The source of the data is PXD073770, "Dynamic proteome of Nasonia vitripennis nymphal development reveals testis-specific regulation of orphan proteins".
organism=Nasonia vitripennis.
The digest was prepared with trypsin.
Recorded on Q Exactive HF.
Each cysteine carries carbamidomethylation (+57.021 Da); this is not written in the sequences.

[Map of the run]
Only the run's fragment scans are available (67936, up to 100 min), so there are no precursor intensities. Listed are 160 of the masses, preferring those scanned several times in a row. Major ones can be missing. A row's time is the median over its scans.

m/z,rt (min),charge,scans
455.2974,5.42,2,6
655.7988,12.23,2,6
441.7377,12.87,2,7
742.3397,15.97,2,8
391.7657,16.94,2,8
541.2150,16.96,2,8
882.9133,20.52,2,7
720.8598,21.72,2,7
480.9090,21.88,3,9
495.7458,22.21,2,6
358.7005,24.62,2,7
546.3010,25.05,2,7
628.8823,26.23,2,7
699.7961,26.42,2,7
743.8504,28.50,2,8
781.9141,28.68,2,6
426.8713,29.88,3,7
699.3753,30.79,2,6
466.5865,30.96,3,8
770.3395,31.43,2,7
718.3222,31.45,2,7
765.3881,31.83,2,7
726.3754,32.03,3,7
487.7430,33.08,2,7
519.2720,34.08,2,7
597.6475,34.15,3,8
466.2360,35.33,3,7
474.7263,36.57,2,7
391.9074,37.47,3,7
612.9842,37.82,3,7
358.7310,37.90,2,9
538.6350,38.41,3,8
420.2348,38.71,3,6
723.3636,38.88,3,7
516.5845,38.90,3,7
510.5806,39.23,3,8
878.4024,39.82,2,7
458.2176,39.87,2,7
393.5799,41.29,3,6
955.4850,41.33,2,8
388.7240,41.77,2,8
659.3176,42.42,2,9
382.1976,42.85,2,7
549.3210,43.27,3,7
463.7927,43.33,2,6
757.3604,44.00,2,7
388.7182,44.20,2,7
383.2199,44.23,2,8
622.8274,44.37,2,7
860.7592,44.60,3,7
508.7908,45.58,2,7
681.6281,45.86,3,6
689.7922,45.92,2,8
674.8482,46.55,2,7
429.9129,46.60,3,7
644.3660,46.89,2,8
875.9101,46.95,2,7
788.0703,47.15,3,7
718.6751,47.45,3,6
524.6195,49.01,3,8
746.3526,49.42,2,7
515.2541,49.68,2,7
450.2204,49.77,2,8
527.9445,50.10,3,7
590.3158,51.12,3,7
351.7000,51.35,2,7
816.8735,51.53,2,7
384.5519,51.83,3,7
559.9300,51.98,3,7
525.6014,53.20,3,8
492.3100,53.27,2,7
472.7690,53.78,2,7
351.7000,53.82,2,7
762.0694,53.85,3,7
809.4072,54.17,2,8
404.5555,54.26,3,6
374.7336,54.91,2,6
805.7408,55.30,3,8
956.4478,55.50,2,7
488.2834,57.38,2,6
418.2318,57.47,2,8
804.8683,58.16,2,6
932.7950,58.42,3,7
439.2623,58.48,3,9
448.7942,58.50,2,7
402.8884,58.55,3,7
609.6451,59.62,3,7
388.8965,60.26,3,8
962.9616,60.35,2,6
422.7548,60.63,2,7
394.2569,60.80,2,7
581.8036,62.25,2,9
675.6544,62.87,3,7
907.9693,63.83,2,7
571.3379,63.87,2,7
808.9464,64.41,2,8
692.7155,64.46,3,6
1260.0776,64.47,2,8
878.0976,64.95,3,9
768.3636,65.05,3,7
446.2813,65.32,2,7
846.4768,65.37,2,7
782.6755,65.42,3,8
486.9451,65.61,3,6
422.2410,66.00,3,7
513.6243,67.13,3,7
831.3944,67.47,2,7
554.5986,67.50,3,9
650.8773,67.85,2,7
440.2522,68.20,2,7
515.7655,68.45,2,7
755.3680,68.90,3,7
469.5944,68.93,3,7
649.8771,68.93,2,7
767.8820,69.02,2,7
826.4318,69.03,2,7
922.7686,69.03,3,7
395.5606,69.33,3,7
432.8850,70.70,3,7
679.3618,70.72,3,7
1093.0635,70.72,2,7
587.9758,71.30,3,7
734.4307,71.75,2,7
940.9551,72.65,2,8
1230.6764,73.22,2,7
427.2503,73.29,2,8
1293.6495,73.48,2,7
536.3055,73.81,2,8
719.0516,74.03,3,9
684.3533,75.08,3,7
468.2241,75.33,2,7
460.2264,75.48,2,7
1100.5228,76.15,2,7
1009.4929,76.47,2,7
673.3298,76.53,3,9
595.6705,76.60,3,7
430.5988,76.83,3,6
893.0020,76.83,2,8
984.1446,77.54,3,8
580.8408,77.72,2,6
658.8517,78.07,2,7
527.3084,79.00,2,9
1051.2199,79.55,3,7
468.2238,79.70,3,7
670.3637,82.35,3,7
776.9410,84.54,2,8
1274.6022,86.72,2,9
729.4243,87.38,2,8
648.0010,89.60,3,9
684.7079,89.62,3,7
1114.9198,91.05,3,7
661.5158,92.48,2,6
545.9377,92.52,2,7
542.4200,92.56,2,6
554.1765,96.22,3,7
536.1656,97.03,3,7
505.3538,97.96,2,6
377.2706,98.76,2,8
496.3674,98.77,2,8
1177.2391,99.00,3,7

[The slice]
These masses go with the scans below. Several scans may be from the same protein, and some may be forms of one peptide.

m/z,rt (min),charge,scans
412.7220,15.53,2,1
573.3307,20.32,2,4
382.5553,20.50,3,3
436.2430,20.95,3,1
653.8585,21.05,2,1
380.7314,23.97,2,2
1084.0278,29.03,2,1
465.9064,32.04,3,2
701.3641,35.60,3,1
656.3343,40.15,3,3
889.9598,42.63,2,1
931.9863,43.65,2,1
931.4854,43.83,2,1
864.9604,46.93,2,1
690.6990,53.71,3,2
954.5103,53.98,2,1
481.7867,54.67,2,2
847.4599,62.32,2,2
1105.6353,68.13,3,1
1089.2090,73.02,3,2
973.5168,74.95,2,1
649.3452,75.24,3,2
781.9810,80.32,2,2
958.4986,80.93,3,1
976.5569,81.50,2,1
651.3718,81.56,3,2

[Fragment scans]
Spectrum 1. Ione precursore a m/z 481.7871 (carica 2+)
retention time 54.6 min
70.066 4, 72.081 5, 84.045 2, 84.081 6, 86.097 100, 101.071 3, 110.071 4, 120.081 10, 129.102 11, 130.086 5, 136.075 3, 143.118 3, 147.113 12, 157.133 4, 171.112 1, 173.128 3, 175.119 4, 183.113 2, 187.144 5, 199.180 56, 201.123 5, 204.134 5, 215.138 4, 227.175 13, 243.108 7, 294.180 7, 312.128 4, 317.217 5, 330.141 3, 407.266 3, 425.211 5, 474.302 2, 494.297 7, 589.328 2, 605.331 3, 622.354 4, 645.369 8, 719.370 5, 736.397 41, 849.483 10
Peak assignments: 147.113 [y1+]; 294.180 [y2+]; 407.266 [y3+]; 494.297 [y4+]; 622.354 [y5+]; 736.397 [y6+]; 849.483 [y7+]; 227.175 [b2+]; 129.102 [y1-H2O+]; 130.086 [y1-NH3+]; 605.331 [y5-NH3+]; 719.370 [y6-NH3+]; 199.180 [a2+]; 173.128 [internal SL-CO]; 183.113 [internal SL-H2O]; 201.123 [internal SL]; 243.108 [internal NQ]; 312.128 [internal NQS-H2O]; 330.141 [internal NQS]; 84.045 [imm(Q-NH3)]; 84.081 [imm(K-NH3)]; 86.097 [imm(L/I)]; 101.071 [imm(Q)]; 120.081 [imm(F)]
Candidate sequences:
1. LLNQSLFK [0.99]

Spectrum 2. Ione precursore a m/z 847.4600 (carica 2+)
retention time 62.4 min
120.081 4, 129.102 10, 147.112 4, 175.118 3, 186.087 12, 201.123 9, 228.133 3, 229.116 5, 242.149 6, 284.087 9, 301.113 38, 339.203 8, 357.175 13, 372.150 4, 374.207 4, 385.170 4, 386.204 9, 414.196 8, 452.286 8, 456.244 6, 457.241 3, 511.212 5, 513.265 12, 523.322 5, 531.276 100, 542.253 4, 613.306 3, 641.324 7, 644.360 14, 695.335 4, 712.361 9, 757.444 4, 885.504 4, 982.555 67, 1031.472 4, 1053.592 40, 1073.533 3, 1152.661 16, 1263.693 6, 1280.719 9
Peak assignments: 147.112 [y1+]; 531.276 [y5+]; 644.360 [y6+]; 757.444 [y7+]; 885.504 [y9+]; 982.555 [y10+]; 1053.592 [y11+]; 1152.661 [y12+]; 1280.719 [y13+]; 186.087 [b2+]; 301.113 [b3+]; 414.196 [b4+]; 542.253 [b5+]; 641.324 [b6+]; 712.361 [b7+]; 129.102 [y1-H2O+]; 513.265 [y5-H2O+]; 1263.693 [y13-NH3+]; 284.087 [b3-NH3+]; 695.335 [b7-NH3+]; 386.204 [a4+]; 201.123 [internal DI-CO]; 228.133 [internal QV]; 229.116 [internal DI]; 242.149 [internal IQ]; 339.203 [internal PGAI]; 357.175 [internal QDI]; 385.170 [internal PGTE]; 452.286 [internal PGAII]; 456.244 [internal DIQV]
Candidate sequences:
1. GQDIQVAPGAIIPGTEK [0.99]

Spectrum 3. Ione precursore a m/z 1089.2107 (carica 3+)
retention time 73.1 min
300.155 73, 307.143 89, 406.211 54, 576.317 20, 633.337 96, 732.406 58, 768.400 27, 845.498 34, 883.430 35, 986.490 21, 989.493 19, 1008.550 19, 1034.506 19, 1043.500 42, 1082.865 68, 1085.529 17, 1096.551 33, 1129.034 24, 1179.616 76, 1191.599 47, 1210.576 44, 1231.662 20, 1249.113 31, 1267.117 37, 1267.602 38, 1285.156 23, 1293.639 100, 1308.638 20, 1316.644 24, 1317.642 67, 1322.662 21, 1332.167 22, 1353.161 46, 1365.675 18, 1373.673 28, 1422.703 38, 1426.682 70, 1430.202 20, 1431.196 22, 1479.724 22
Peak assignments: 307.143 [y2+]; 406.211 [y3+]; 576.317 [y5+]; 633.337 [y6+]; 732.406 [y7+]; 845.498 [y8+]; 1008.550 [y9+]; 1179.616 [y11+]; 1365.675 [y13+]; 1422.703 [y14+]; 1191.599 [y23++]; 1249.113 [y24++]; 1317.642 [y25++]; 1353.161 [y26++]; 1426.682 [y27++]; 300.155 [b3+]; 768.400 [b7+]; 883.430 [b8+]; 1096.551 [b10+]; 1043.500 [b20++]; 1129.034 [b22++]; 1210.576 [b23++]; 1267.117 [b24++]; 1316.644 [b25++]; 1373.673 [b27++]; 1430.202 [b28++]; 1479.724 [b29++]; 1308.638 [y25-H2O++]; 1034.506 [b20-H2O++]; 1082.865 [prec-H2O+++]
Candidate sequences:
1. EGLIFAHDGRPLTQGSYGADGNYIVGGIVCK at M+1 [0.99]

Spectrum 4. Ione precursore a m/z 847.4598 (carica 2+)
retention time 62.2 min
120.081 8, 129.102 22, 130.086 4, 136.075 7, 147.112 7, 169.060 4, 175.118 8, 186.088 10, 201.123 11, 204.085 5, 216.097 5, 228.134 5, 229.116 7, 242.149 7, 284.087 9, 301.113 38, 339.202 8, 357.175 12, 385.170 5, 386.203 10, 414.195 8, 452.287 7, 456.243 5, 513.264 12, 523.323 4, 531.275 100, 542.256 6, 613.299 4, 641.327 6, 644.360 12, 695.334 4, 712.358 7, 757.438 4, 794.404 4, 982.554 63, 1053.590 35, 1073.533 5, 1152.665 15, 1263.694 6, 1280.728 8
Same precursor as scan 2 and at about the same time. Recurring here: scan 2's y1+, y5+, y6+, y7+, y10+, y11+, y12+ and y13+.
Peak assignments: 147.112 [y1+]; 531.275 [y5+]; 644.360 [y6+]; 757.438 [y7+]; 982.554 [y10+]; 1053.590 [y11+]; 1152.665 [y12+]; 1280.728 [y13+]; 186.088 [b2+]; 301.113 [b3+]; 414.195 [b4+]; 542.256 [b5+]; 641.327 [b6+]; 712.358 [b7+]; 129.102 [y1-H2O+]; 130.086 [y1-NH3+]; 513.264 [y5-H2O+]; 1263.694 [y13-NH3+]; 169.060 [b2-NH3+]; 284.087 [b3-NH3+]; 695.334 [b7-NH3+]; 386.203 [a4+]; 201.123 [internal DI-CO]; 228.134 [internal QV]; 229.116 [internal DI]; 242.149 [internal IQ]; 339.202 [internal PGAI]; 357.175 [internal QDI]; 385.170 [internal PGTE]; 452.287 [internal PGAII]; 456.243 [internal DIQV]
Candidate sequences:
1. GQDIQVAPGAIIPGTEK [0.99]

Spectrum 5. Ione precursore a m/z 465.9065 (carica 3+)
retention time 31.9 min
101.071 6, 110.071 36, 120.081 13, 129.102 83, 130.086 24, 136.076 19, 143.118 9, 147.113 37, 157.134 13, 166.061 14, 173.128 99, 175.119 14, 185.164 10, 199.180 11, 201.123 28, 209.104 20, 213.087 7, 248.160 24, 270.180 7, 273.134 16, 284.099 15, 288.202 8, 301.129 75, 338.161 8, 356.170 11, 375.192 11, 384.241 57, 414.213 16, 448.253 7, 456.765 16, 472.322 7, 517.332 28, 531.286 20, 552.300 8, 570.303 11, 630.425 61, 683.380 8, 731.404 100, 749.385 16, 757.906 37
Peak assignments: 147.113 [y1+]; 749.385 [y7+]; 375.192 [y7++]; 209.104 [b2+]; 356.170 [b3+]; 129.102 [y1-H2O+]; 130.086 [y1-NH3+]; 338.161 [b3-H2O+]; 110.071 [imm(H)]; 120.081 [imm(F)]; 136.076 [imm(Y)]
Candidate sequences:
1. HAFYKPDGSFVK [0.90]

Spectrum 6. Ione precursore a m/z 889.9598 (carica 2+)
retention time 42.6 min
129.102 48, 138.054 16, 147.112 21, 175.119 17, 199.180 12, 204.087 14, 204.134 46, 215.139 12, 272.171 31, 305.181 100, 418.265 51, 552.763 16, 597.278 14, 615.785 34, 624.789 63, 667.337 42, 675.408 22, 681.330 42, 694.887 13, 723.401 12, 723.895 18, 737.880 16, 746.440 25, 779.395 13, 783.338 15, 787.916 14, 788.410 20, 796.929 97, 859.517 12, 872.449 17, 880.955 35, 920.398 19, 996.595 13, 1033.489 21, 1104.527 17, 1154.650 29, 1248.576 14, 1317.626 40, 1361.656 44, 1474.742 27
Peak assignments: 147.112 [y1+]; 204.134 [y2+]; 305.181 [y3+]; 418.265 [y4+]; 675.408 [y7+]; 746.440 [y8+]; 859.517 [y9+]; 996.595 [y10+]; 1154.650 [y12+]; 694.887 [y14++]; 723.401 [y15++]; 796.929 [y16++]; 783.338 [b8+]; 920.398 [b9+]; 1033.489 [b10+]; 1104.527 [b11+]; 552.763 [b11++]; 1248.576 [b13+]; 624.789 [b13++]; 1361.656 [b14+]; 681.330 [b14++]; 1474.742 [b15+]; 737.880 [b15++]; 788.410 [b16++]; 129.102 [y1-H2O+]; 787.916 [y16-H2O++]; 615.785 [b13-H2O++]; 779.395 [b16-H2O++]; 880.955 [prec-H2O++]; 215.139 [internal IT]
Candidate sequences:
1. ADFGPHGTHIASGIITGK [0.99]

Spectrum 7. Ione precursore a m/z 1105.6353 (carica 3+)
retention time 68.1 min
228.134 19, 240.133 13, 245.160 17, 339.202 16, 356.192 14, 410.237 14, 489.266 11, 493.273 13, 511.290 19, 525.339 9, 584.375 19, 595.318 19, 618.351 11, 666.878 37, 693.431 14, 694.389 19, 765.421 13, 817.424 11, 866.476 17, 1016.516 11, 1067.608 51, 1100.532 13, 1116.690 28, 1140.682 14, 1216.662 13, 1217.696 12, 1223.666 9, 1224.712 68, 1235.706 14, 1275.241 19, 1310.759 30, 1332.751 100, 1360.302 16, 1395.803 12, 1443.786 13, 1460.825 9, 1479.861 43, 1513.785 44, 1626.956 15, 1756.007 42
Peak assignments: 584.375 [y6+]; 1067.608 [y11+]; 1235.706 [y13+]; 618.351 [y13++]; 1332.751 [y14+]; 666.878 [y14++]; 1460.825 [y15+]; 1756.007 [y18+]; 1140.682 [y23++]; 1224.712 [y25++]; 1275.241 [y26++]; 1310.759 [y27++]; 1360.302 [y28++]; 1395.803 [y29++]; 1479.861 [y31++]; 228.134 [b3+]; 356.192 [b4+]; 595.318 [b7+]; 694.389 [b8+]; 765.421 [b9+]; 866.476 [b10+]; 1217.696 [y13-H2O+]; 1443.786 [y15-NH3+]; 240.133 [internal PAA]; 339.202 [internal PAAV]; 410.237 [internal PAAVA]; 511.290 [internal PAAVAT]; 525.339 [internal PVVTK]
Candidate sequences:
1. GVAQPAAVATPAPVVTKPVVQPPAPPTSTPAVLGK at M+1 [0.90]

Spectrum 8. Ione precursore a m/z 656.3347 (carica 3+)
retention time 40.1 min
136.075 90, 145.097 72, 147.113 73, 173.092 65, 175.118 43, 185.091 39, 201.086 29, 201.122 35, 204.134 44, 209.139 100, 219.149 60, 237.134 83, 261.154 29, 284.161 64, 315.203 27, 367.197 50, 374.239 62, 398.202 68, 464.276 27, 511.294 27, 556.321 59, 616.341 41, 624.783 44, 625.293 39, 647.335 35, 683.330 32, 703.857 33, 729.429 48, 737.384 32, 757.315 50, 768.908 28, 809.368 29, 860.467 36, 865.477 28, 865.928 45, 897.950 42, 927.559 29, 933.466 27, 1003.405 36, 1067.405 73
Peak assignments: 147.113 [y1+]; 204.134 [y2+]; 367.197 [y3+]; 737.384 [y7+]; 865.477 [y8+]; 865.928 [y17++]; 237.134 [b2+]; 209.139 [a2+]; 136.075 [imm(Y)]
Candidate sequences:
1. HVTFASDGSSIKDGVVYGK [0.90]

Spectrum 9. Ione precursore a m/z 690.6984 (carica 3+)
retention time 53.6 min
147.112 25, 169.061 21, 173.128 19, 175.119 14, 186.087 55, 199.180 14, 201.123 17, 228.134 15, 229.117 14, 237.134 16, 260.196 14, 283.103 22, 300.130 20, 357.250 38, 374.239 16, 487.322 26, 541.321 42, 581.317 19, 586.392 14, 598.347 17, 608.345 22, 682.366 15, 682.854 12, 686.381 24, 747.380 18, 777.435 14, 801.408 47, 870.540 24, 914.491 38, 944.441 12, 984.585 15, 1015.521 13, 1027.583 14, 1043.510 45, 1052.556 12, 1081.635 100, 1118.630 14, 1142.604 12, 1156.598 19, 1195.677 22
Peak assignments: 147.112 [y1+]; 260.196 [y2+]; 357.250 [y3+]; 686.381 [y7+]; 801.408 [y8+]; 914.491 [y9+]; 1027.583 [y10+]; 777.435 [y15++]; 944.441 [b9+]; 1043.510 [b10+]; 1156.598 [b11+]; 1015.521 [a10+]
Candidate sequences:
1. SDNTVVRDGVILDSNGAPLK [0.90]
Probable second peptide in the scan: GQNPNGNLVLNLK, 2+, precursor 690.88. Ions: 186.087 [b2+]; 300.130 [b3+]; 374.239 [y3+]; 487.322 [y4+]; 586.392 [y5+]; 870.540 [y8+]; 984.585 [y9+]; 1081.635 [y10+]; 1195.677 [y11+]

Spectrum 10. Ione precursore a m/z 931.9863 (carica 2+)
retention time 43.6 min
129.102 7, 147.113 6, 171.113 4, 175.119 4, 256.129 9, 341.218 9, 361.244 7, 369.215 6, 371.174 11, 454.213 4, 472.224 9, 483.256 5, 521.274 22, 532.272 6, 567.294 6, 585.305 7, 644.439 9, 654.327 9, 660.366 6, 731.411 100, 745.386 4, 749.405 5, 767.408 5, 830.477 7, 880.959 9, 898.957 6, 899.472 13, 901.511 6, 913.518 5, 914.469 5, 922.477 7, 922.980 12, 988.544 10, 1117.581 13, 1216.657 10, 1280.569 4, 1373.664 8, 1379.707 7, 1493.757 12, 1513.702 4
Peak assignments: 147.113 [y1+]; 532.272 [y4+]; 660.366 [y5+]; 830.477 [y7+]; 901.511 [y8+]; 988.544 [y9+]; 1117.581 [y10+]; 1216.657 [y11+]; 1379.707 [y12+]; 1493.757 [y13+]; 880.959 [y16++]; 256.129 [b3+]; 369.215 [b4+]; 483.256 [b5+]; 745.386 [b7+]; 129.102 [y1-H2O+]; 171.113 [a2+]; 341.218 [a4+]; 922.477 [prec-H2O++]; 922.980 [prec-NH3++]
Candidate sequences:
1. TPGINYVESAGLKEQQK at M+1 [0.99]

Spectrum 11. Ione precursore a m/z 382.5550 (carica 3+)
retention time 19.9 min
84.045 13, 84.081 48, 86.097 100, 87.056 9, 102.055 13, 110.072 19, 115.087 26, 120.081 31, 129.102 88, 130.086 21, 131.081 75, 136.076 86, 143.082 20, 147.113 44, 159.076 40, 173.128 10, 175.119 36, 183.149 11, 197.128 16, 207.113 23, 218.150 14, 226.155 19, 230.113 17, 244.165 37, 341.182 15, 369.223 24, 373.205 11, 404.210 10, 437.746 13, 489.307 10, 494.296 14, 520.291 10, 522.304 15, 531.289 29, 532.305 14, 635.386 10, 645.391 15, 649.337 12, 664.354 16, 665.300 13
Peak assignments: 147.113 [y1+]; 218.150 [y2+]; 404.210 [y4+]; 532.305 [y5+]; 645.391 [y6+]; 494.296 [y10++]; 159.076 [b2+]; 129.102 [y1-H2O+]; 130.086 [y1-NH3+]; 131.081 [a2+]; 230.113 [internal ASA]; 84.045 [imm(E-H2O)]; 84.081 [imm(K-NH3)]; 86.097 [imm(L/I)]; 102.055 [imm(E)]
Candidate sequences:
1. SASAALIKGEAK [0.99]

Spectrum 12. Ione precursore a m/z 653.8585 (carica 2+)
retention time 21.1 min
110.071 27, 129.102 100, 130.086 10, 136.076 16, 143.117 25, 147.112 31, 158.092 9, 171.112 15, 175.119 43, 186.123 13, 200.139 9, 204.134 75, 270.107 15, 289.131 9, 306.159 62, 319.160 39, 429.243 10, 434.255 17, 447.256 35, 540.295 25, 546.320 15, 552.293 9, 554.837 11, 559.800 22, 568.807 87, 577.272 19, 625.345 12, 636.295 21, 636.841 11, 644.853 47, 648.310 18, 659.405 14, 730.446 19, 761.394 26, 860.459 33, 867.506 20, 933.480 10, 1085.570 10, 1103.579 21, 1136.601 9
Peak assignments: 147.112 [y1+]; 204.134 [y2+]; 319.160 [y3+]; 447.256 [y4+]; 546.320 [y5+]; 659.405 [y6+]; 730.446 [y7+]; 867.506 [y8+]; 434.255 [y8++]; 540.295 [y10++]; 1136.601 [y11+]; 568.807 [y11++]; 625.345 [y12++]; 171.112 [b2+]; 577.272 [b6+]; 648.310 [b7+]; 761.394 [b8+]; 860.459 [b9+]; 1103.579 [b11+]; 552.293 [b11++]; 129.102 [y1-H2O+]; 130.086 [y1-NH3+]; 186.123 [y2-H2O+]; 429.243 [y4-H2O+]; 559.800 [y11-H2O++]; 1085.570 [b11-H2O+]; 143.117 [a2+]; 200.139 [a3+]; 644.853 [prec-H2O++]; 270.107 [internal GPD]; 110.071 [imm(H)]
Candidate sequences:
1. GLGPDHALVKDGK [0.99]

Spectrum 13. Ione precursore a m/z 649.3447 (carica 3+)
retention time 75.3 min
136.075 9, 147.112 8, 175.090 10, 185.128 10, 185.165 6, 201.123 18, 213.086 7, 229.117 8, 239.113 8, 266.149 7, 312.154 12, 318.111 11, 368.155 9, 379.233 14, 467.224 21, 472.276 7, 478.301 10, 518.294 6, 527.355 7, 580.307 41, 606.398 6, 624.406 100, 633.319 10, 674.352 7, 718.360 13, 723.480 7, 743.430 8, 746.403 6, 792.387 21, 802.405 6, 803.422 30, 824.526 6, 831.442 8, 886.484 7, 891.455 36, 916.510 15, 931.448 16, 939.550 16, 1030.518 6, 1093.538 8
Peak assignments: 147.112 [y1+]; 518.294 [y5+]; 633.319 [y6+]; 746.403 [y7+]; 803.422 [y8+]; 916.510 [y9+]; 674.352 [b6+]; 802.405 [b7+]; 931.448 [b8+]; 1030.518 [b9+]; 891.455 [b17-H2O++]; 136.075 [imm(Y)]
Candidate sequences:
1. DGKPLYQEVLGIDGNSIK [0.99]
Probable second peptide in the scan: THEVIPDVIDTVPPAIVK, 3+, precursor 648.37. Ions: 239.113 [b2+]; 368.155 [b3+]; 467.224 [b4+]; 527.355 [y5+]; 580.307 [b5+]; 624.406 [y6+]; 723.480 [y7+]; 792.387 [b7+]; 824.526 [y8+]; 939.550 [y9+]

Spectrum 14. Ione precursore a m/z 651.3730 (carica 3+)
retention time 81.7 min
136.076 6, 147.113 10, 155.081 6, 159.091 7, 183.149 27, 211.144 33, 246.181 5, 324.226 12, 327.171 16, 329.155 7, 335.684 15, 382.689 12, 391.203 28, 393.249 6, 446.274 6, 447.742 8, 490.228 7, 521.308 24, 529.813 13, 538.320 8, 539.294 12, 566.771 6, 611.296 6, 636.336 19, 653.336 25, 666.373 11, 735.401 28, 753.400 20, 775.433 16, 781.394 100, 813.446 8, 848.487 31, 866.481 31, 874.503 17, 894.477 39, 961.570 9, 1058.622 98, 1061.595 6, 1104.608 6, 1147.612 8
Peak assignments: 147.113 [y1+]; 246.181 [y2+]; 393.249 [y3+]; 521.308 [y5+]; 636.336 [y6+]; 735.401 [y7+]; 848.487 [y8+]; 961.570 [y9+]; 1058.622 [y10+]; 529.813 [y10++]; 329.155 [b3+]; 539.294 [b5+]; 653.336 [b6+]; 327.171 [b6++]; 781.394 [b7+]; 391.203 [b7++]; 894.477 [b8+]; 447.742 [b8++]; 1104.608 [b10+]; 446.274 [y4-H2O+]; 382.689 [b7-NH3++]; 753.400 [a7+]; 866.481 [a8+]; 183.149 [internal PL-CO]; 211.144 [internal PL]; 324.226 [internal IPL]; 538.320 [internal PLIVD]
Candidate sequences:
1. DGRPLNQIPLIVDGAFVK [0.99]

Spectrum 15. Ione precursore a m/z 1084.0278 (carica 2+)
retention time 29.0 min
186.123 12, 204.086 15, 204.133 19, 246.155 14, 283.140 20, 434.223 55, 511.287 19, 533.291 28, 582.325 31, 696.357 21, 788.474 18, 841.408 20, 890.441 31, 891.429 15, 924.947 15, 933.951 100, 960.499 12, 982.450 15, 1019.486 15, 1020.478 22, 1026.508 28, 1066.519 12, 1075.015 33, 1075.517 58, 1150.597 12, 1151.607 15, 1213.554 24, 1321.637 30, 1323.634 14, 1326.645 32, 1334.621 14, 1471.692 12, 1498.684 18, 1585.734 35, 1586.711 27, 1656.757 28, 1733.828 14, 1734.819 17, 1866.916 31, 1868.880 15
Peak assignments: 204.133 [y2+]; 434.223 [y4+]; 533.291 [y5+]; 696.357 [y6+]; 890.441 [y8+]; 1019.486 [y9+]; 1213.554 [y11+]; 1326.645 [y12+]; 1498.684 [y14+]; 1585.734 [y15+]; 1656.757 [y16+]; 1866.916 [y18+]; 933.951 [y18++]; 1026.508 [y20++]; 511.287 [b5+]; 582.325 [b6+]; 841.408 [b9+]; 1334.621 [b14+]; 1471.692 [b15+]; 1733.828 [b17+]; 982.450 [b19++]; 186.123 [y2-H2O+]; 924.947 [y18-H2O++]; 283.140 [b3-H2O+]; 1075.015 [prec-H2O++]; 1075.517 [prec-NH3++]; 1734.819 [b17+ iso1]
Candidate sequences:
1. DGKPLASGDLGHEGHYVTEGK [0.99]

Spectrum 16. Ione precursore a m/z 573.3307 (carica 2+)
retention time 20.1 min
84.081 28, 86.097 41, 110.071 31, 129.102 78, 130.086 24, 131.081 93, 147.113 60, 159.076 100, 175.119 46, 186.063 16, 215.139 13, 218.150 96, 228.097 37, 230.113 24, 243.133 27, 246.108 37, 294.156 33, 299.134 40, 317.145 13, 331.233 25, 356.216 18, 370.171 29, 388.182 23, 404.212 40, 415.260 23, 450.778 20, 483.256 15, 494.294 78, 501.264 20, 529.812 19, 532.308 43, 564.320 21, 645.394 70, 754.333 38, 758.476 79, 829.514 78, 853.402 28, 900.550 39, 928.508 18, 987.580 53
Same neutral mass as scan 11, at another charge and at about the same time. Shared peaks include that scan's b2+, y1+, y2+, y4+, y5+, y6+ and y10++.
Peak assignments: 147.113 [y1+]; 218.150 [y2+]; 404.212 [y4+]; 532.308 [y5+]; 645.394 [y6+]; 758.476 [y7+]; 829.514 [y8+]; 415.260 [y8++]; 900.550 [y9+]; 450.778 [y9++]; 987.580 [y10+]; 494.294 [y10++]; 529.812 [y11++]; 159.076 [b2+]; 246.108 [b3+]; 317.145 [b4+]; 388.182 [b5+]; 501.264 [b6+]; 928.508 [b10+]; 129.102 [y1-H2O+]; 130.086 [y1-NH3+]; 228.097 [b3-H2O+]; 299.134 [b4-H2O+]; 370.171 [b5-H2O+]; 483.256 [b6-H2O+]; 131.081 [a2+]; 564.320 [prec-H2O++]; 230.113 [internal ASA]; 84.081 [imm(K-NH3)]; 86.097 [imm(L/I)]
Candidate sequences:
1. SASAALIKGEAK [0.99]

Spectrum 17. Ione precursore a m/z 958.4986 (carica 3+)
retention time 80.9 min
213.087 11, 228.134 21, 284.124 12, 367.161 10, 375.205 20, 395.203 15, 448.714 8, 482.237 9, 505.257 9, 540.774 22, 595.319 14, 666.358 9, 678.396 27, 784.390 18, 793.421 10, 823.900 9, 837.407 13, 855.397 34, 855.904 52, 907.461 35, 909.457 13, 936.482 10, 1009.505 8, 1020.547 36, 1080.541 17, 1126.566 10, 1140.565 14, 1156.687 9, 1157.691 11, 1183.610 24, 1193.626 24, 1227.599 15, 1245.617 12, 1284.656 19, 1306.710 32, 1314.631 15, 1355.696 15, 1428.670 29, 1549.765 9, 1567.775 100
Peak assignments: 395.203 [y3+]; 678.396 [y6+]; 793.421 [y7+]; 907.461 [y8+]; 1020.547 [y9+]; 1183.610 [y10+]; 1284.656 [y11+]; 1355.696 [y12+]; 1567.775 [y14+]; 784.390 [y14++]; 448.714 [b8++]; 1009.505 [b9+]; 505.257 [b9++]; 1080.541 [b10+]; 540.774 [b10++]; 1193.626 [b11+]; 1306.710 [b12+]; 1549.765 [y14-H2O+]; 213.087 [internal PD]; 228.134 [internal IN]; 284.124 [internal PDA]; 482.237 [internal PQQQ]; 595.319 [internal PQQQI]; 666.358 [internal PQQQIA]
Candidate sequences:
1. NDGKPQQQIALLPDATYINDGLIYGR [0.99]

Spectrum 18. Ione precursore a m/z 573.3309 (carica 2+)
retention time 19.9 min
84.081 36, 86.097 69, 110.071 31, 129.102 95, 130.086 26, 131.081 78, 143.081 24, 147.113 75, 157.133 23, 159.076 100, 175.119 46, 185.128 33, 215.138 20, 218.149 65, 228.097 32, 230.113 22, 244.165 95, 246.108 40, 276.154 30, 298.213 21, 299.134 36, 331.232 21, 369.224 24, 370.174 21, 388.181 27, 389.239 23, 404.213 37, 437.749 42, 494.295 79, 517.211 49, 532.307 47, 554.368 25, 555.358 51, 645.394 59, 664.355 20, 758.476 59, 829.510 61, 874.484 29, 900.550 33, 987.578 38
Same precursor as scan 16 and at about the same time. Shared peaks include that scan's y4+, y5+, y6+, y7+, y8+, y9+, y10+ and y10++.
Peak assignments: 147.113 [y1+]; 218.149 [y2+]; 404.213 [y4+]; 532.307 [y5+]; 645.394 [y6+]; 758.476 [y7+]; 829.510 [y8+]; 900.550 [y9+]; 987.578 [y10+]; 494.295 [y10++]; 159.076 [b2+]; 246.108 [b3+]; 388.181 [b5+]; 129.102 [y1-H2O+]; 130.086 [y1-NH3+]; 228.097 [b3-H2O+]; 299.134 [b4-H2O+]; 370.174 [b5-H2O+]; 131.081 [a2+]; 143.081 [internal AA]; 157.133 [internal AL-CO]; 185.128 [internal AL]; 230.113 [internal ASA]; 298.213 [internal ALI]; 84.081 [imm(K-NH3)]; 86.097 [imm(L/I)]
Candidate sequences:
1. SASAALIKGEAK [0.99]

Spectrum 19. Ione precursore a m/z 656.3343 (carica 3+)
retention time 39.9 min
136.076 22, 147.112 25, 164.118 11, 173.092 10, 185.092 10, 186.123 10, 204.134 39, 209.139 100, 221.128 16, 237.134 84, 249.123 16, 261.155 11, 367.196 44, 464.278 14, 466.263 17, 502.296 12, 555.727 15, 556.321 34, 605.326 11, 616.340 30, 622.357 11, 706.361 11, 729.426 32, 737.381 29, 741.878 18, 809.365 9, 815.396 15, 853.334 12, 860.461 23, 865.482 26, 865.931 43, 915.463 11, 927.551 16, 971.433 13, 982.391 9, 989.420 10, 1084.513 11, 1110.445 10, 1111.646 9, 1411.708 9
The same precursor as scan 8 and at about the same time. Shared peaks include that scan's b2+, y1+, y2+, y3+, y7+, y8+ and y17++.
Peak assignments: 147.112 [y1+]; 204.134 [y2+]; 367.196 [y3+]; 466.263 [y4+]; 622.357 [y6+]; 737.381 [y7+]; 865.482 [y8+]; 605.326 [y12++]; 1411.708 [y14+]; 706.361 [y14++]; 741.878 [y15++]; 815.396 [y16++]; 865.931 [y17++]; 915.463 [y18++]; 237.134 [b2+]; 989.420 [b10+]; 186.123 [y2-H2O+]; 971.433 [b10-H2O+]; 1084.513 [b11-H2O+]; 209.139 [a2+]; 221.128 [internal TF-CO]; 249.123 [internal TF]; 136.076 [imm(Y)]
Candidate sequences:
1. HVTFASDGSSIKDGVVYGK [0.99]
Probable second peptide in the scan: M(+15.99)SM(+15.99)KEVDEQMLNIQNK, 3+, precursor 657.31. Ions: 261.155 [y2+]; 502.296 [y4+]; 616.340 [y5+]; 729.426 [y6+]; 860.461 [y7+]; 1110.445 [b9+]

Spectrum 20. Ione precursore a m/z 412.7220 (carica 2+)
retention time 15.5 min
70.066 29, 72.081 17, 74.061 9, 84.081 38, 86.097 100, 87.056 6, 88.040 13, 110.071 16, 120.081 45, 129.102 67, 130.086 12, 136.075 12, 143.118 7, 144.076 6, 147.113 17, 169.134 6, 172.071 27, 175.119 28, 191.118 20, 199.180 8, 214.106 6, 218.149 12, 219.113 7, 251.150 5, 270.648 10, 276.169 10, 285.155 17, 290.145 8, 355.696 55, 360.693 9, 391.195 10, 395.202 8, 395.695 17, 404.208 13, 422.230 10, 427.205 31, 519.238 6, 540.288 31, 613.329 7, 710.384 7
Peak assignments: 175.119 [y1+]; 290.145 [y2+]; 427.205 [y3+]; 540.288 [y4+]; 270.648 [y4++]; 172.071 [b2+]; 285.155 [b3+]; 87.056 [a1+]; 144.076 [a2+]; 404.208 [prec-NH3++]; 251.150 [internal LH]; 86.097 [imm(L/I)]; 88.040 [imm(D)]; 110.071 [imm(H)]
Candidate sequences:
1. NGLLHDR [0.99]

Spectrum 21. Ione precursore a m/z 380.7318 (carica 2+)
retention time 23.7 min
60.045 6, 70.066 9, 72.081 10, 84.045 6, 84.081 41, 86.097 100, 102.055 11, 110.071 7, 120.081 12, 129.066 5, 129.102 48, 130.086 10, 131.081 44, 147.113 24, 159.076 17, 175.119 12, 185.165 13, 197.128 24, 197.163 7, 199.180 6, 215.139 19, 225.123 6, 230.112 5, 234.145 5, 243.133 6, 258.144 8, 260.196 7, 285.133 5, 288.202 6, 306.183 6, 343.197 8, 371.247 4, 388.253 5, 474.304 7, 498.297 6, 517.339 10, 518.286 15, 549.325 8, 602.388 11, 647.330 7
Peak assignments: 147.113 [y1+]; 260.196 [y2+]; 602.388 [y6+]; 159.076 [b2+]; 129.102 [y1-H2O+]; 130.086 [y1-NH3+]; 60.045 [a1+]; 131.081 [a2+]; 230.112 [internal ASA]; 343.197 [internal SAAL]; 84.081 [imm(K-NH3)]; 86.097 [imm(L/I)]
Candidate sequences:
1. SASAALIK [0.25]
2. something else [0.75]

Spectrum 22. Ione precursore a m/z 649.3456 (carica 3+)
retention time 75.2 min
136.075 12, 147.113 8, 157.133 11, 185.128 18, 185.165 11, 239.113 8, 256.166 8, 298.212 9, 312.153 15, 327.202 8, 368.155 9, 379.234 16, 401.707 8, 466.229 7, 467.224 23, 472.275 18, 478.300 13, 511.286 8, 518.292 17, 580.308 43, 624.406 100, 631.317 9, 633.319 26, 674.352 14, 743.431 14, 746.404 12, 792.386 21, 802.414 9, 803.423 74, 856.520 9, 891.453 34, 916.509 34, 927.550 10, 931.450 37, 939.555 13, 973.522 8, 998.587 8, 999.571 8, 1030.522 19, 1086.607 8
The same precursor as scan 13 and at about the same time. The peaks in common include scan 13's b8+, b9+, y1+, y5+, y6+, y7+, y8+ and y9+.
Peak assignments: 147.113 [y1+]; 518.292 [y5+]; 633.319 [y6+]; 746.404 [y7+]; 803.423 [y8+]; 916.509 [y9+]; 511.286 [b5+]; 674.352 [b6+]; 802.414 [b7+]; 401.707 [b7++]; 931.450 [b8+]; 466.229 [b8++]; 1030.522 [b9+]; 891.453 [b17-H2O++]; 136.075 [imm(Y)]
Candidate sequences:
1. DGKPLYQEVLGIDGNSIK [0.99]
Probable second peptide in the scan: THEVIPDVIDTVPPAIVK, 3+, precursor 648.37. Ions: 239.113 [b2+]; 368.155 [b3+]; 467.224 [b4+]; 580.308 [b5+]; 624.406 [y6+]; 792.386 [b7+]; 939.555 [y9+]

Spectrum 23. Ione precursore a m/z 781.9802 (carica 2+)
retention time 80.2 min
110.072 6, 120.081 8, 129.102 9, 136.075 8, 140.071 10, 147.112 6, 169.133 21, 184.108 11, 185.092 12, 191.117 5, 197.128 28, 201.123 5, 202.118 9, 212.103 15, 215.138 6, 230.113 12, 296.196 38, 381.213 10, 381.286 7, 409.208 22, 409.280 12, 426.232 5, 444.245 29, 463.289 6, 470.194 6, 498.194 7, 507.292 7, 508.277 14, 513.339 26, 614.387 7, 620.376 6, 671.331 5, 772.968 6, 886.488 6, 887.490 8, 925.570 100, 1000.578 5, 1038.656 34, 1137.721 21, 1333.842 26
Peak assignments: 147.112 [y1+]; 513.339 [y5+]; 614.387 [y6+]; 925.570 [y9+]; 463.289 [y9++]; 1038.656 [y10+]; 1137.721 [y11+]; 1333.842 [y13+]; 230.113 [b2+]; 426.232 [b4+]; 129.102 [y1-H2O+]; 212.103 [b2-H2O+]; 409.208 [b4-NH3+]; 507.292 [b5-H2O+]; 508.277 [b5-NH3+]; 620.376 [b6-H2O+]; 202.118 [a2+]; 772.968 [prec-H2O++]; 169.133 [internal PV-CO]; 197.128 [internal PV]; 215.138 [internal TL]; 296.196 [internal PVV]; 409.280 [internal PVVL]
Candidate sequences:
1. QTPVVLPTLTPVGLK [0.99]

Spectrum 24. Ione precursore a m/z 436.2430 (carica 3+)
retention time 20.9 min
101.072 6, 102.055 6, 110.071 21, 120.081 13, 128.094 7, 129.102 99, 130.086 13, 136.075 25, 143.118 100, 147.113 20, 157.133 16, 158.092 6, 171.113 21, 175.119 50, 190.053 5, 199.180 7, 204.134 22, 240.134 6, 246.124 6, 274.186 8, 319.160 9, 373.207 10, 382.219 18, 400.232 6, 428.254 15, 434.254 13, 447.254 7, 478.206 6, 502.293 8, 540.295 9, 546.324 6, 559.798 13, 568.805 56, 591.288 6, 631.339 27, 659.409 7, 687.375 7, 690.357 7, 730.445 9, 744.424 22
Same neutral mass as scan 12, at another charge and at about the same time. The peaks in common include that scan's y3+, y4+, y5+, y6+, y7+, y8++, y10++ and y11++.
Peak assignments: 147.113 [y1+]; 204.134 [y2+]; 319.160 [y3+]; 447.254 [y4+]; 546.324 [y5+]; 659.409 [y6+]; 730.445 [y7+]; 434.254 [y8++]; 540.295 [y10++]; 568.805 [y11++]; 171.113 [b2+]; 129.102 [y1-H2O+]; 130.086 [y1-NH3+]; 559.798 [y11-H2O++]; 143.118 [a2+]; 110.071 [imm(H)]
Candidate sequences:
1. GLGPDHALVKDGK [0.99]

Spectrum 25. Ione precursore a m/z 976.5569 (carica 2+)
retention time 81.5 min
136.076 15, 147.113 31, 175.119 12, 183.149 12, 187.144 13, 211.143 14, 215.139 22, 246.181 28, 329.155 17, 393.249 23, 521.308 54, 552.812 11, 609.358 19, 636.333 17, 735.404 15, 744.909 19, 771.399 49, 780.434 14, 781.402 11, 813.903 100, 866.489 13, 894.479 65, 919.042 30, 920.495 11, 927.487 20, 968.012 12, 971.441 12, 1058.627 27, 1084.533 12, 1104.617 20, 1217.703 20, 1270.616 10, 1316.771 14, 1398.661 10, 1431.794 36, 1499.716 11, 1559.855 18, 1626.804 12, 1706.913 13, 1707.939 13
Same neutral mass as scan 14, in a different charge state and at about the same time. Shared peaks include scan 14's b10+, y1+, y2+, y3+, y5+, y6+, y7+ and y10+.
Peak assignments: 147.113 [y1+]; 246.181 [y2+]; 393.249 [y3+]; 521.308 [y5+]; 636.333 [y6+]; 735.404 [y7+]; 1058.627 [y10+]; 919.042 [y17++]; 329.155 [b3+]; 781.402 [b7+]; 894.479 [b8+]; 1104.617 [b10+]; 552.812 [b10++]; 1217.703 [b11+]; 609.358 [b11++]; 1316.771 [b12+]; 1431.794 [b13+]; 744.909 [b14++]; 1559.855 [b15+]; 780.434 [b15++]; 1706.913 [b16+]; 866.489 [a8+]; 183.149 [internal PL-CO]; 211.143 [internal PL]
Candidate sequences:
1. DGRPLNQIPLIVDGAFVK [0.99]

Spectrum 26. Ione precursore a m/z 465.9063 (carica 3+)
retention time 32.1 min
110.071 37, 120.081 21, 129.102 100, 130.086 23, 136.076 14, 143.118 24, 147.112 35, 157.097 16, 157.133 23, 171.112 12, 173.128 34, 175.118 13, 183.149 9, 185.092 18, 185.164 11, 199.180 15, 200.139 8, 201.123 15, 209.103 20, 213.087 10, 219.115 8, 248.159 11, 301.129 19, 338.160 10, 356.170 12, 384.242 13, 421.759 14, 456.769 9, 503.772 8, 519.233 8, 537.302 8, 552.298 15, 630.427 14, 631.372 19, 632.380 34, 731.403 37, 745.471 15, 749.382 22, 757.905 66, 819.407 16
The same precursor as scan 5 and at about the same time. Shared peaks include scan 5's b2+, b3+, y1+ and y7+.
Peak assignments: 147.112 [y1+]; 537.302 [y5+]; 749.382 [y7+]; 209.103 [b2+]; 356.170 [b3+]; 519.233 [b4+]; 129.102 [y1-H2O+]; 130.086 [y1-NH3+]; 338.160 [b3-H2O+]; 110.071 [imm(H)]; 120.081 [imm(F)]; 136.076 [imm(Y)]
Candidate sequences:
1. HAFYKPDGSFVK [0.99]

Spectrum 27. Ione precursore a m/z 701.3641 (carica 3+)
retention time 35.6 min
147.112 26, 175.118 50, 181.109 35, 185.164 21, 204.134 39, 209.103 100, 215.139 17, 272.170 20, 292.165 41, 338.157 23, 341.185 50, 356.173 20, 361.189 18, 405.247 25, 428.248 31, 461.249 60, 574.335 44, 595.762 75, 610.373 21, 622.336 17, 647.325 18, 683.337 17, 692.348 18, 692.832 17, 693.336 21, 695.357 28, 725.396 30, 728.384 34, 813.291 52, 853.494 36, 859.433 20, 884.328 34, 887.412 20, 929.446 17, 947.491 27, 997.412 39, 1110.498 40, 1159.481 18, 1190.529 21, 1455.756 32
Relative to scan 5, this peptide measures about 706.37 Da heavier. Shared peaks include that scan's b2+, b3+ and y1+. Moved by the same mass, divided by the ion's charge: that scan's y7+ to 1455.756 (y14+ here), y7++ to 728.384 (y14++ here).
Peak assignments: 147.112 [y1+]; 204.134 [y2+]; 610.373 [y6+]; 725.396 [y7+]; 853.494 [y8+]; 622.336 [y12++]; 1455.756 [y14+]; 728.384 [y14++]; 947.491 [y17++]; 209.103 [b2+]; 356.173 [b3+]; 647.325 [b5+]; 338.157 [b3-H2O+]; 181.109 [a2+]; 695.357 [prec-H2O+++]
Candidate sequences:
1. HAFYKPDGSFVKDGVIHGK [0.99]

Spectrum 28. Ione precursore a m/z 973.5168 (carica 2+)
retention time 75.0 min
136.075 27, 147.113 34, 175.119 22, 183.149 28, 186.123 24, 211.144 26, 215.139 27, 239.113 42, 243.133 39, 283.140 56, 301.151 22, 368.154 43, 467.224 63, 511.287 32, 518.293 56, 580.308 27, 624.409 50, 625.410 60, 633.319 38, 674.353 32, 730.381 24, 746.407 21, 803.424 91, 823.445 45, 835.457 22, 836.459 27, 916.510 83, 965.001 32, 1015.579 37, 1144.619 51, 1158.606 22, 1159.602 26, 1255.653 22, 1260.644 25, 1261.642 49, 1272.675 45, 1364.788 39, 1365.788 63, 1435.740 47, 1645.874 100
The same neutral mass as scan 22, at another charge and at about the same time. Shared peaks include scan 22's b5+, b6+, y1+, y5+, y6+, y7+, y8+ and y9+.
Peak assignments: 147.113 [y1+]; 518.293 [y5+]; 633.319 [y6+]; 746.407 [y7+]; 803.424 [y8+]; 916.510 [y9+]; 1015.579 [y10+]; 1144.619 [y11+]; 1272.675 [y12+]; 1435.740 [y13+]; 1645.874 [y15+]; 823.445 [y15++]; 301.151 [b3+]; 511.287 [b5+]; 674.353 [b6+]; 1255.653 [y12-NH3+]; 283.140 [b3-H2O+]; 965.001 [prec-NH3++]; 183.149 [internal PL-CO]; 186.123 [internal GK]; 211.144 [internal PL]; 730.381 [internal PLYQEV]; 136.075 [imm(Y)]
Candidate sequences:
1. DGKPLYQEVLGIDGNSIK [0.99]

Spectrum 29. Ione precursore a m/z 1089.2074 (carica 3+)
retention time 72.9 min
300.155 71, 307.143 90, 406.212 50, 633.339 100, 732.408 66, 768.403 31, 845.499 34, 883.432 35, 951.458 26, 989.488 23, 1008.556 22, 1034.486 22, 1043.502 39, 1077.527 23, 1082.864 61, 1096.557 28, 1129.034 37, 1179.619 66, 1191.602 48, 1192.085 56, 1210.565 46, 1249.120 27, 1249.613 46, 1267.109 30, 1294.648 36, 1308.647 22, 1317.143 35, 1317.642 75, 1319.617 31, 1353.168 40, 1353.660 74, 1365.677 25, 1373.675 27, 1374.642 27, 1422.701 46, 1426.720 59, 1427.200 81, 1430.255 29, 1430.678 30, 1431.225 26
Peak assignments: 307.143 [y2+]; 406.212 [y3+]; 633.339 [y6+]; 732.408 [y7+]; 845.499 [y8+]; 1008.556 [y9+]; 1179.619 [y11+]; 1294.648 [y12+]; 1365.677 [y13+]; 1422.701 [y14+]; 1191.602 [y23++]; 1249.120 [y24++]; 1317.642 [y25++]; 1353.168 [y26++]; 300.155 [b3+]; 768.403 [b7+]; 883.432 [b8+]; 1096.557 [b10+]; 1043.502 [b20++]; 1129.034 [b22++]; 1210.565 [b23++]; 1267.109 [b24++]; 1373.675 [b27++]; 1308.647 [y25-H2O++]; 1034.486 [b20-H2O++]; 1082.864 [prec-H2O+++]; 1249.613 [y24++ iso1]; 1353.660 [y26++ iso1]
Candidate sequences:
1. EGLIFAHDGRPLTQGSYGADGNYIVGGIVCK at M+1 [0.99]

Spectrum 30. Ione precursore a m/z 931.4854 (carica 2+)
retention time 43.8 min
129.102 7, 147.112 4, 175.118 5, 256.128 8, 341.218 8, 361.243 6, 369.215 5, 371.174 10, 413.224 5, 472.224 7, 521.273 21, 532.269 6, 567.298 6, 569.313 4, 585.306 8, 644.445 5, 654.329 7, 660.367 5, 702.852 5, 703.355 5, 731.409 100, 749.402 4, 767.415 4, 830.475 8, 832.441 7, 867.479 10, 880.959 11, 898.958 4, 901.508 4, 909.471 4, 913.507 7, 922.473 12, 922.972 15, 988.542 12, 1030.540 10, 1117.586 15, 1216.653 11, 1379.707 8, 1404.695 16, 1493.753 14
Peak assignments: 147.112 [y1+]; 532.269 [y4+]; 660.367 [y5+]; 830.475 [y7+]; 901.508 [y8+]; 988.542 [y9+]; 1117.586 [y10+]; 1216.653 [y11+]; 1379.707 [y12+]; 1493.753 [y13+]; 832.441 [y15++]; 880.959 [y16++]; 256.128 [b3+]; 369.215 [b4+]; 129.102 [y1-H2O+]; 341.218 [a4+]; 922.473 [prec-H2O++]; 922.972 [prec-NH3++]
Candidate sequences:
1. TPGINYVESAGLKEQQK [0.99]

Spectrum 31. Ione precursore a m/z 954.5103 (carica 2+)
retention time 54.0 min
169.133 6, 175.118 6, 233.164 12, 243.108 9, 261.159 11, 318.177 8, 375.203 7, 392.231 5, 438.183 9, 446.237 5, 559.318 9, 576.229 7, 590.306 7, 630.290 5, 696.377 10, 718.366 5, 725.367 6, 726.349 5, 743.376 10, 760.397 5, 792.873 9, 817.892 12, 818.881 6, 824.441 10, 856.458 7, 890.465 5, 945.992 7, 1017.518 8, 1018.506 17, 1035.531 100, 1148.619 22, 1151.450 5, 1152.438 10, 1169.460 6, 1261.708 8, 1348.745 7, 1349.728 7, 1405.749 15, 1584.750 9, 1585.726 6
Peak assignments: 318.177 [y3+]; 446.237 [y4+]; 559.318 [y5+]; 696.377 [y6+]; 824.441 [y8+]; 1035.531 [y10+]; 1148.619 [y11+]; 1261.708 [y12+]; 1348.745 [y13+]; 1405.749 [y14+]; 261.159 [b2+]; 375.203 [b3+]; 760.397 [b7+]; 1018.506 [y10-NH3+]; 630.290 [b6-NH3+]; 743.376 [b7-NH3+]; 856.458 [b8-NH3+]; 233.164 [a2+]; 945.992 [prec-NH3++]; 243.108 [internal NQ]; 590.306 [internal PNGAHL]
Candidate sequences:
1. FLNQGSLLPNGAHLQNGK [0.99]

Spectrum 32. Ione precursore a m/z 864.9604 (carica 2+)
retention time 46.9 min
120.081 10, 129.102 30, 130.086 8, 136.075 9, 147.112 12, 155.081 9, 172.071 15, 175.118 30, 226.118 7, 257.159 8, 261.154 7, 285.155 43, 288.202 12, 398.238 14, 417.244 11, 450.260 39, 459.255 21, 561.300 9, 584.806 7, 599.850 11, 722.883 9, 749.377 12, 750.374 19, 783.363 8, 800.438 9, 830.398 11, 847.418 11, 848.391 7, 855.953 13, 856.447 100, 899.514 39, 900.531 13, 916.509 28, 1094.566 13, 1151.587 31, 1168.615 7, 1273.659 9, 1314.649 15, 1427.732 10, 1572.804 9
Peak assignments: 175.118 [y1+]; 899.514 [y7+]; 450.260 [y7++]; 1168.615 [y10+]; 584.806 [y10++]; 722.883 [y12++]; 172.071 [b2+]; 285.155 [b3+]; 398.238 [b4+]; 561.300 [b5+]; 830.398 [b8+]; 1094.566 [y9-NH3+]; 1151.587 [y10-NH3+]; 1314.649 [y11-NH3+]; 1427.732 [y12-NH3+]; 257.159 [a3+]; 855.953 [prec-H2O++]; 856.447 [prec-NH3++]; 155.081 [internal GP]; 136.075 [imm(Y)]
Candidate sequences:
1. NGILYGPDNQVLNRR [0.90]

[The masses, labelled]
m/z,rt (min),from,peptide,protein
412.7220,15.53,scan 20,NGLLHDR,Moesin/ezrin/radixin homolog 1 (A0A7M7G4M0)
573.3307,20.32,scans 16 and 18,SASAALIKGEAK,Moesin/ezrin/radixin homolog 1 (A0A7M7G4M0)
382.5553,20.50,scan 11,SASAALIKGEAK,Moesin/ezrin/radixin homolog 1 (A0A7M7G4M0)
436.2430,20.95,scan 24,GLGPDHALVKDGK,Moesin/ezrin/radixin homolog 1 (A0A7M7G4M0)
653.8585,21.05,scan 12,GLGPDHALVKDGK,Moesin/ezrin/radixin homolog 1 (A0A7M7G4M0)
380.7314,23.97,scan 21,SASAALIK (only a guess),"Moesin/ezrin/radixin homolog 1 (A0A7M7G4M0), if the peptide is right"
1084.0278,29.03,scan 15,DGKPLASGDLGHEGHYVTEGK,Moesin/ezrin/radixin homolog 1 (A0A7M7G4M0)
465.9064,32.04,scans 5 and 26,HAFYKPDGSFVK,Moesin/ezrin/radixin homolog 1 (A0A7M7G4M0)
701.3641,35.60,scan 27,HAFYKPDGSFVKDGVIHGK,Moesin/ezrin/radixin homolog 1 (A0A7M7G4M0)
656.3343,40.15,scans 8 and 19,HVTFASDGSSIKDGVVYGK,Moesin/ezrin/radixin homolog 1 (A0A7M7G4M0)
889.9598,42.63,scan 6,ADFGPHGTHIASGIITGK,Moesin/ezrin/radixin homolog 1 (A0A7M7G4M0)
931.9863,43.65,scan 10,TPGINYVESAGLKEQQK at M+1,Moesin/ezrin/radixin homolog 1 (A0A7M7G4M0)
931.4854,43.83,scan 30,TPGINYVESAGLKEQQK,Moesin/ezrin/radixin homolog 1 (A0A7M7G4M0)
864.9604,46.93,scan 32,NGILYGPDNQVLNRR,Moesin/ezrin/radixin homolog 1 (A0A7M7G4M0)
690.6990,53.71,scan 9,SDNTVVRDGVILDSNGAPLK,Moesin/ezrin/radixin homolog 1 (A0A7M7G4M0)
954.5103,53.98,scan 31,FLNQGSLLPNGAHLQNGK,Moesin/ezrin/radixin homolog 1 (A0A7M7G4M0)
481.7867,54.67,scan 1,LLNQSLFK,Moesin/ezrin/radixin homolog 1 (A0A7M7G4M0)
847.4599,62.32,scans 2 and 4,GQDIQVAPGAIIPGTEK,Moesin/ezrin/radixin homolog 1 (A0A7M7G4M0)
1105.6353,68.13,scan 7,GVAQPAAVATPAPVVTKPVVQPPAPPTSTPAVLGK at M+1,Moesin/ezrin/radixin homolog 1 (A0A7M7G4M0)
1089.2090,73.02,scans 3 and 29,EGLIFAHDGRPLTQGSYGADGNYIVGGIVCK at M+1,Moesin/ezrin/radixin homolog 1 (A0A7M7G4M0)
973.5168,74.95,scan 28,DGKPLYQEVLGIDGNSIK,Moesin/ezrin/radixin homolog 1 (A0A7M7G4M0)
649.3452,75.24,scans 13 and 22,DGKPLYQEVLGIDGNSIK,Moesin/ezrin/radixin homolog 1 (A0A7M7G4M0)
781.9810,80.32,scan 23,QTPVVLPTLTPVGLK,Moesin/ezrin/radixin homolog 1 (A0A7M7G4M0)
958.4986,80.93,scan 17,NDGKPQQQIALLPDATYINDGLIYGR,Moesin/ezrin/radixin homolog 1 (A0A7M7G4M0)
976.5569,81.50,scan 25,DGRPLNQIPLIVDGAFVK,Moesin/ezrin/radixin homolog 1 (A0A7M7G4M0)
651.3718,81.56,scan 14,DGRPLNQIPLIVDGAFVK,Moesin/ezrin/radixin homolog 1 (A0A7M7G4M0)

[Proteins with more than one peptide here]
- Scans 1, 2, 3, 4, 5, 6, 7, 8, 9, 10, 11, 12, 13, 14, 15, 16, 17, 18, 19, 20, 22, 23, 24, 25, 26, 27, 28, 29, 30, 31 and 32: 20 peptides of Moesin/ezrin/radixin homolog 1 (A0A7M7G4M0). These scans cover residues 653-719, 723-751, 808-871, 894-971, 982-1000, 1004-1021, 1032-1075 and 1079-1106 of its 1969 residues. Scan 21 may belong here too.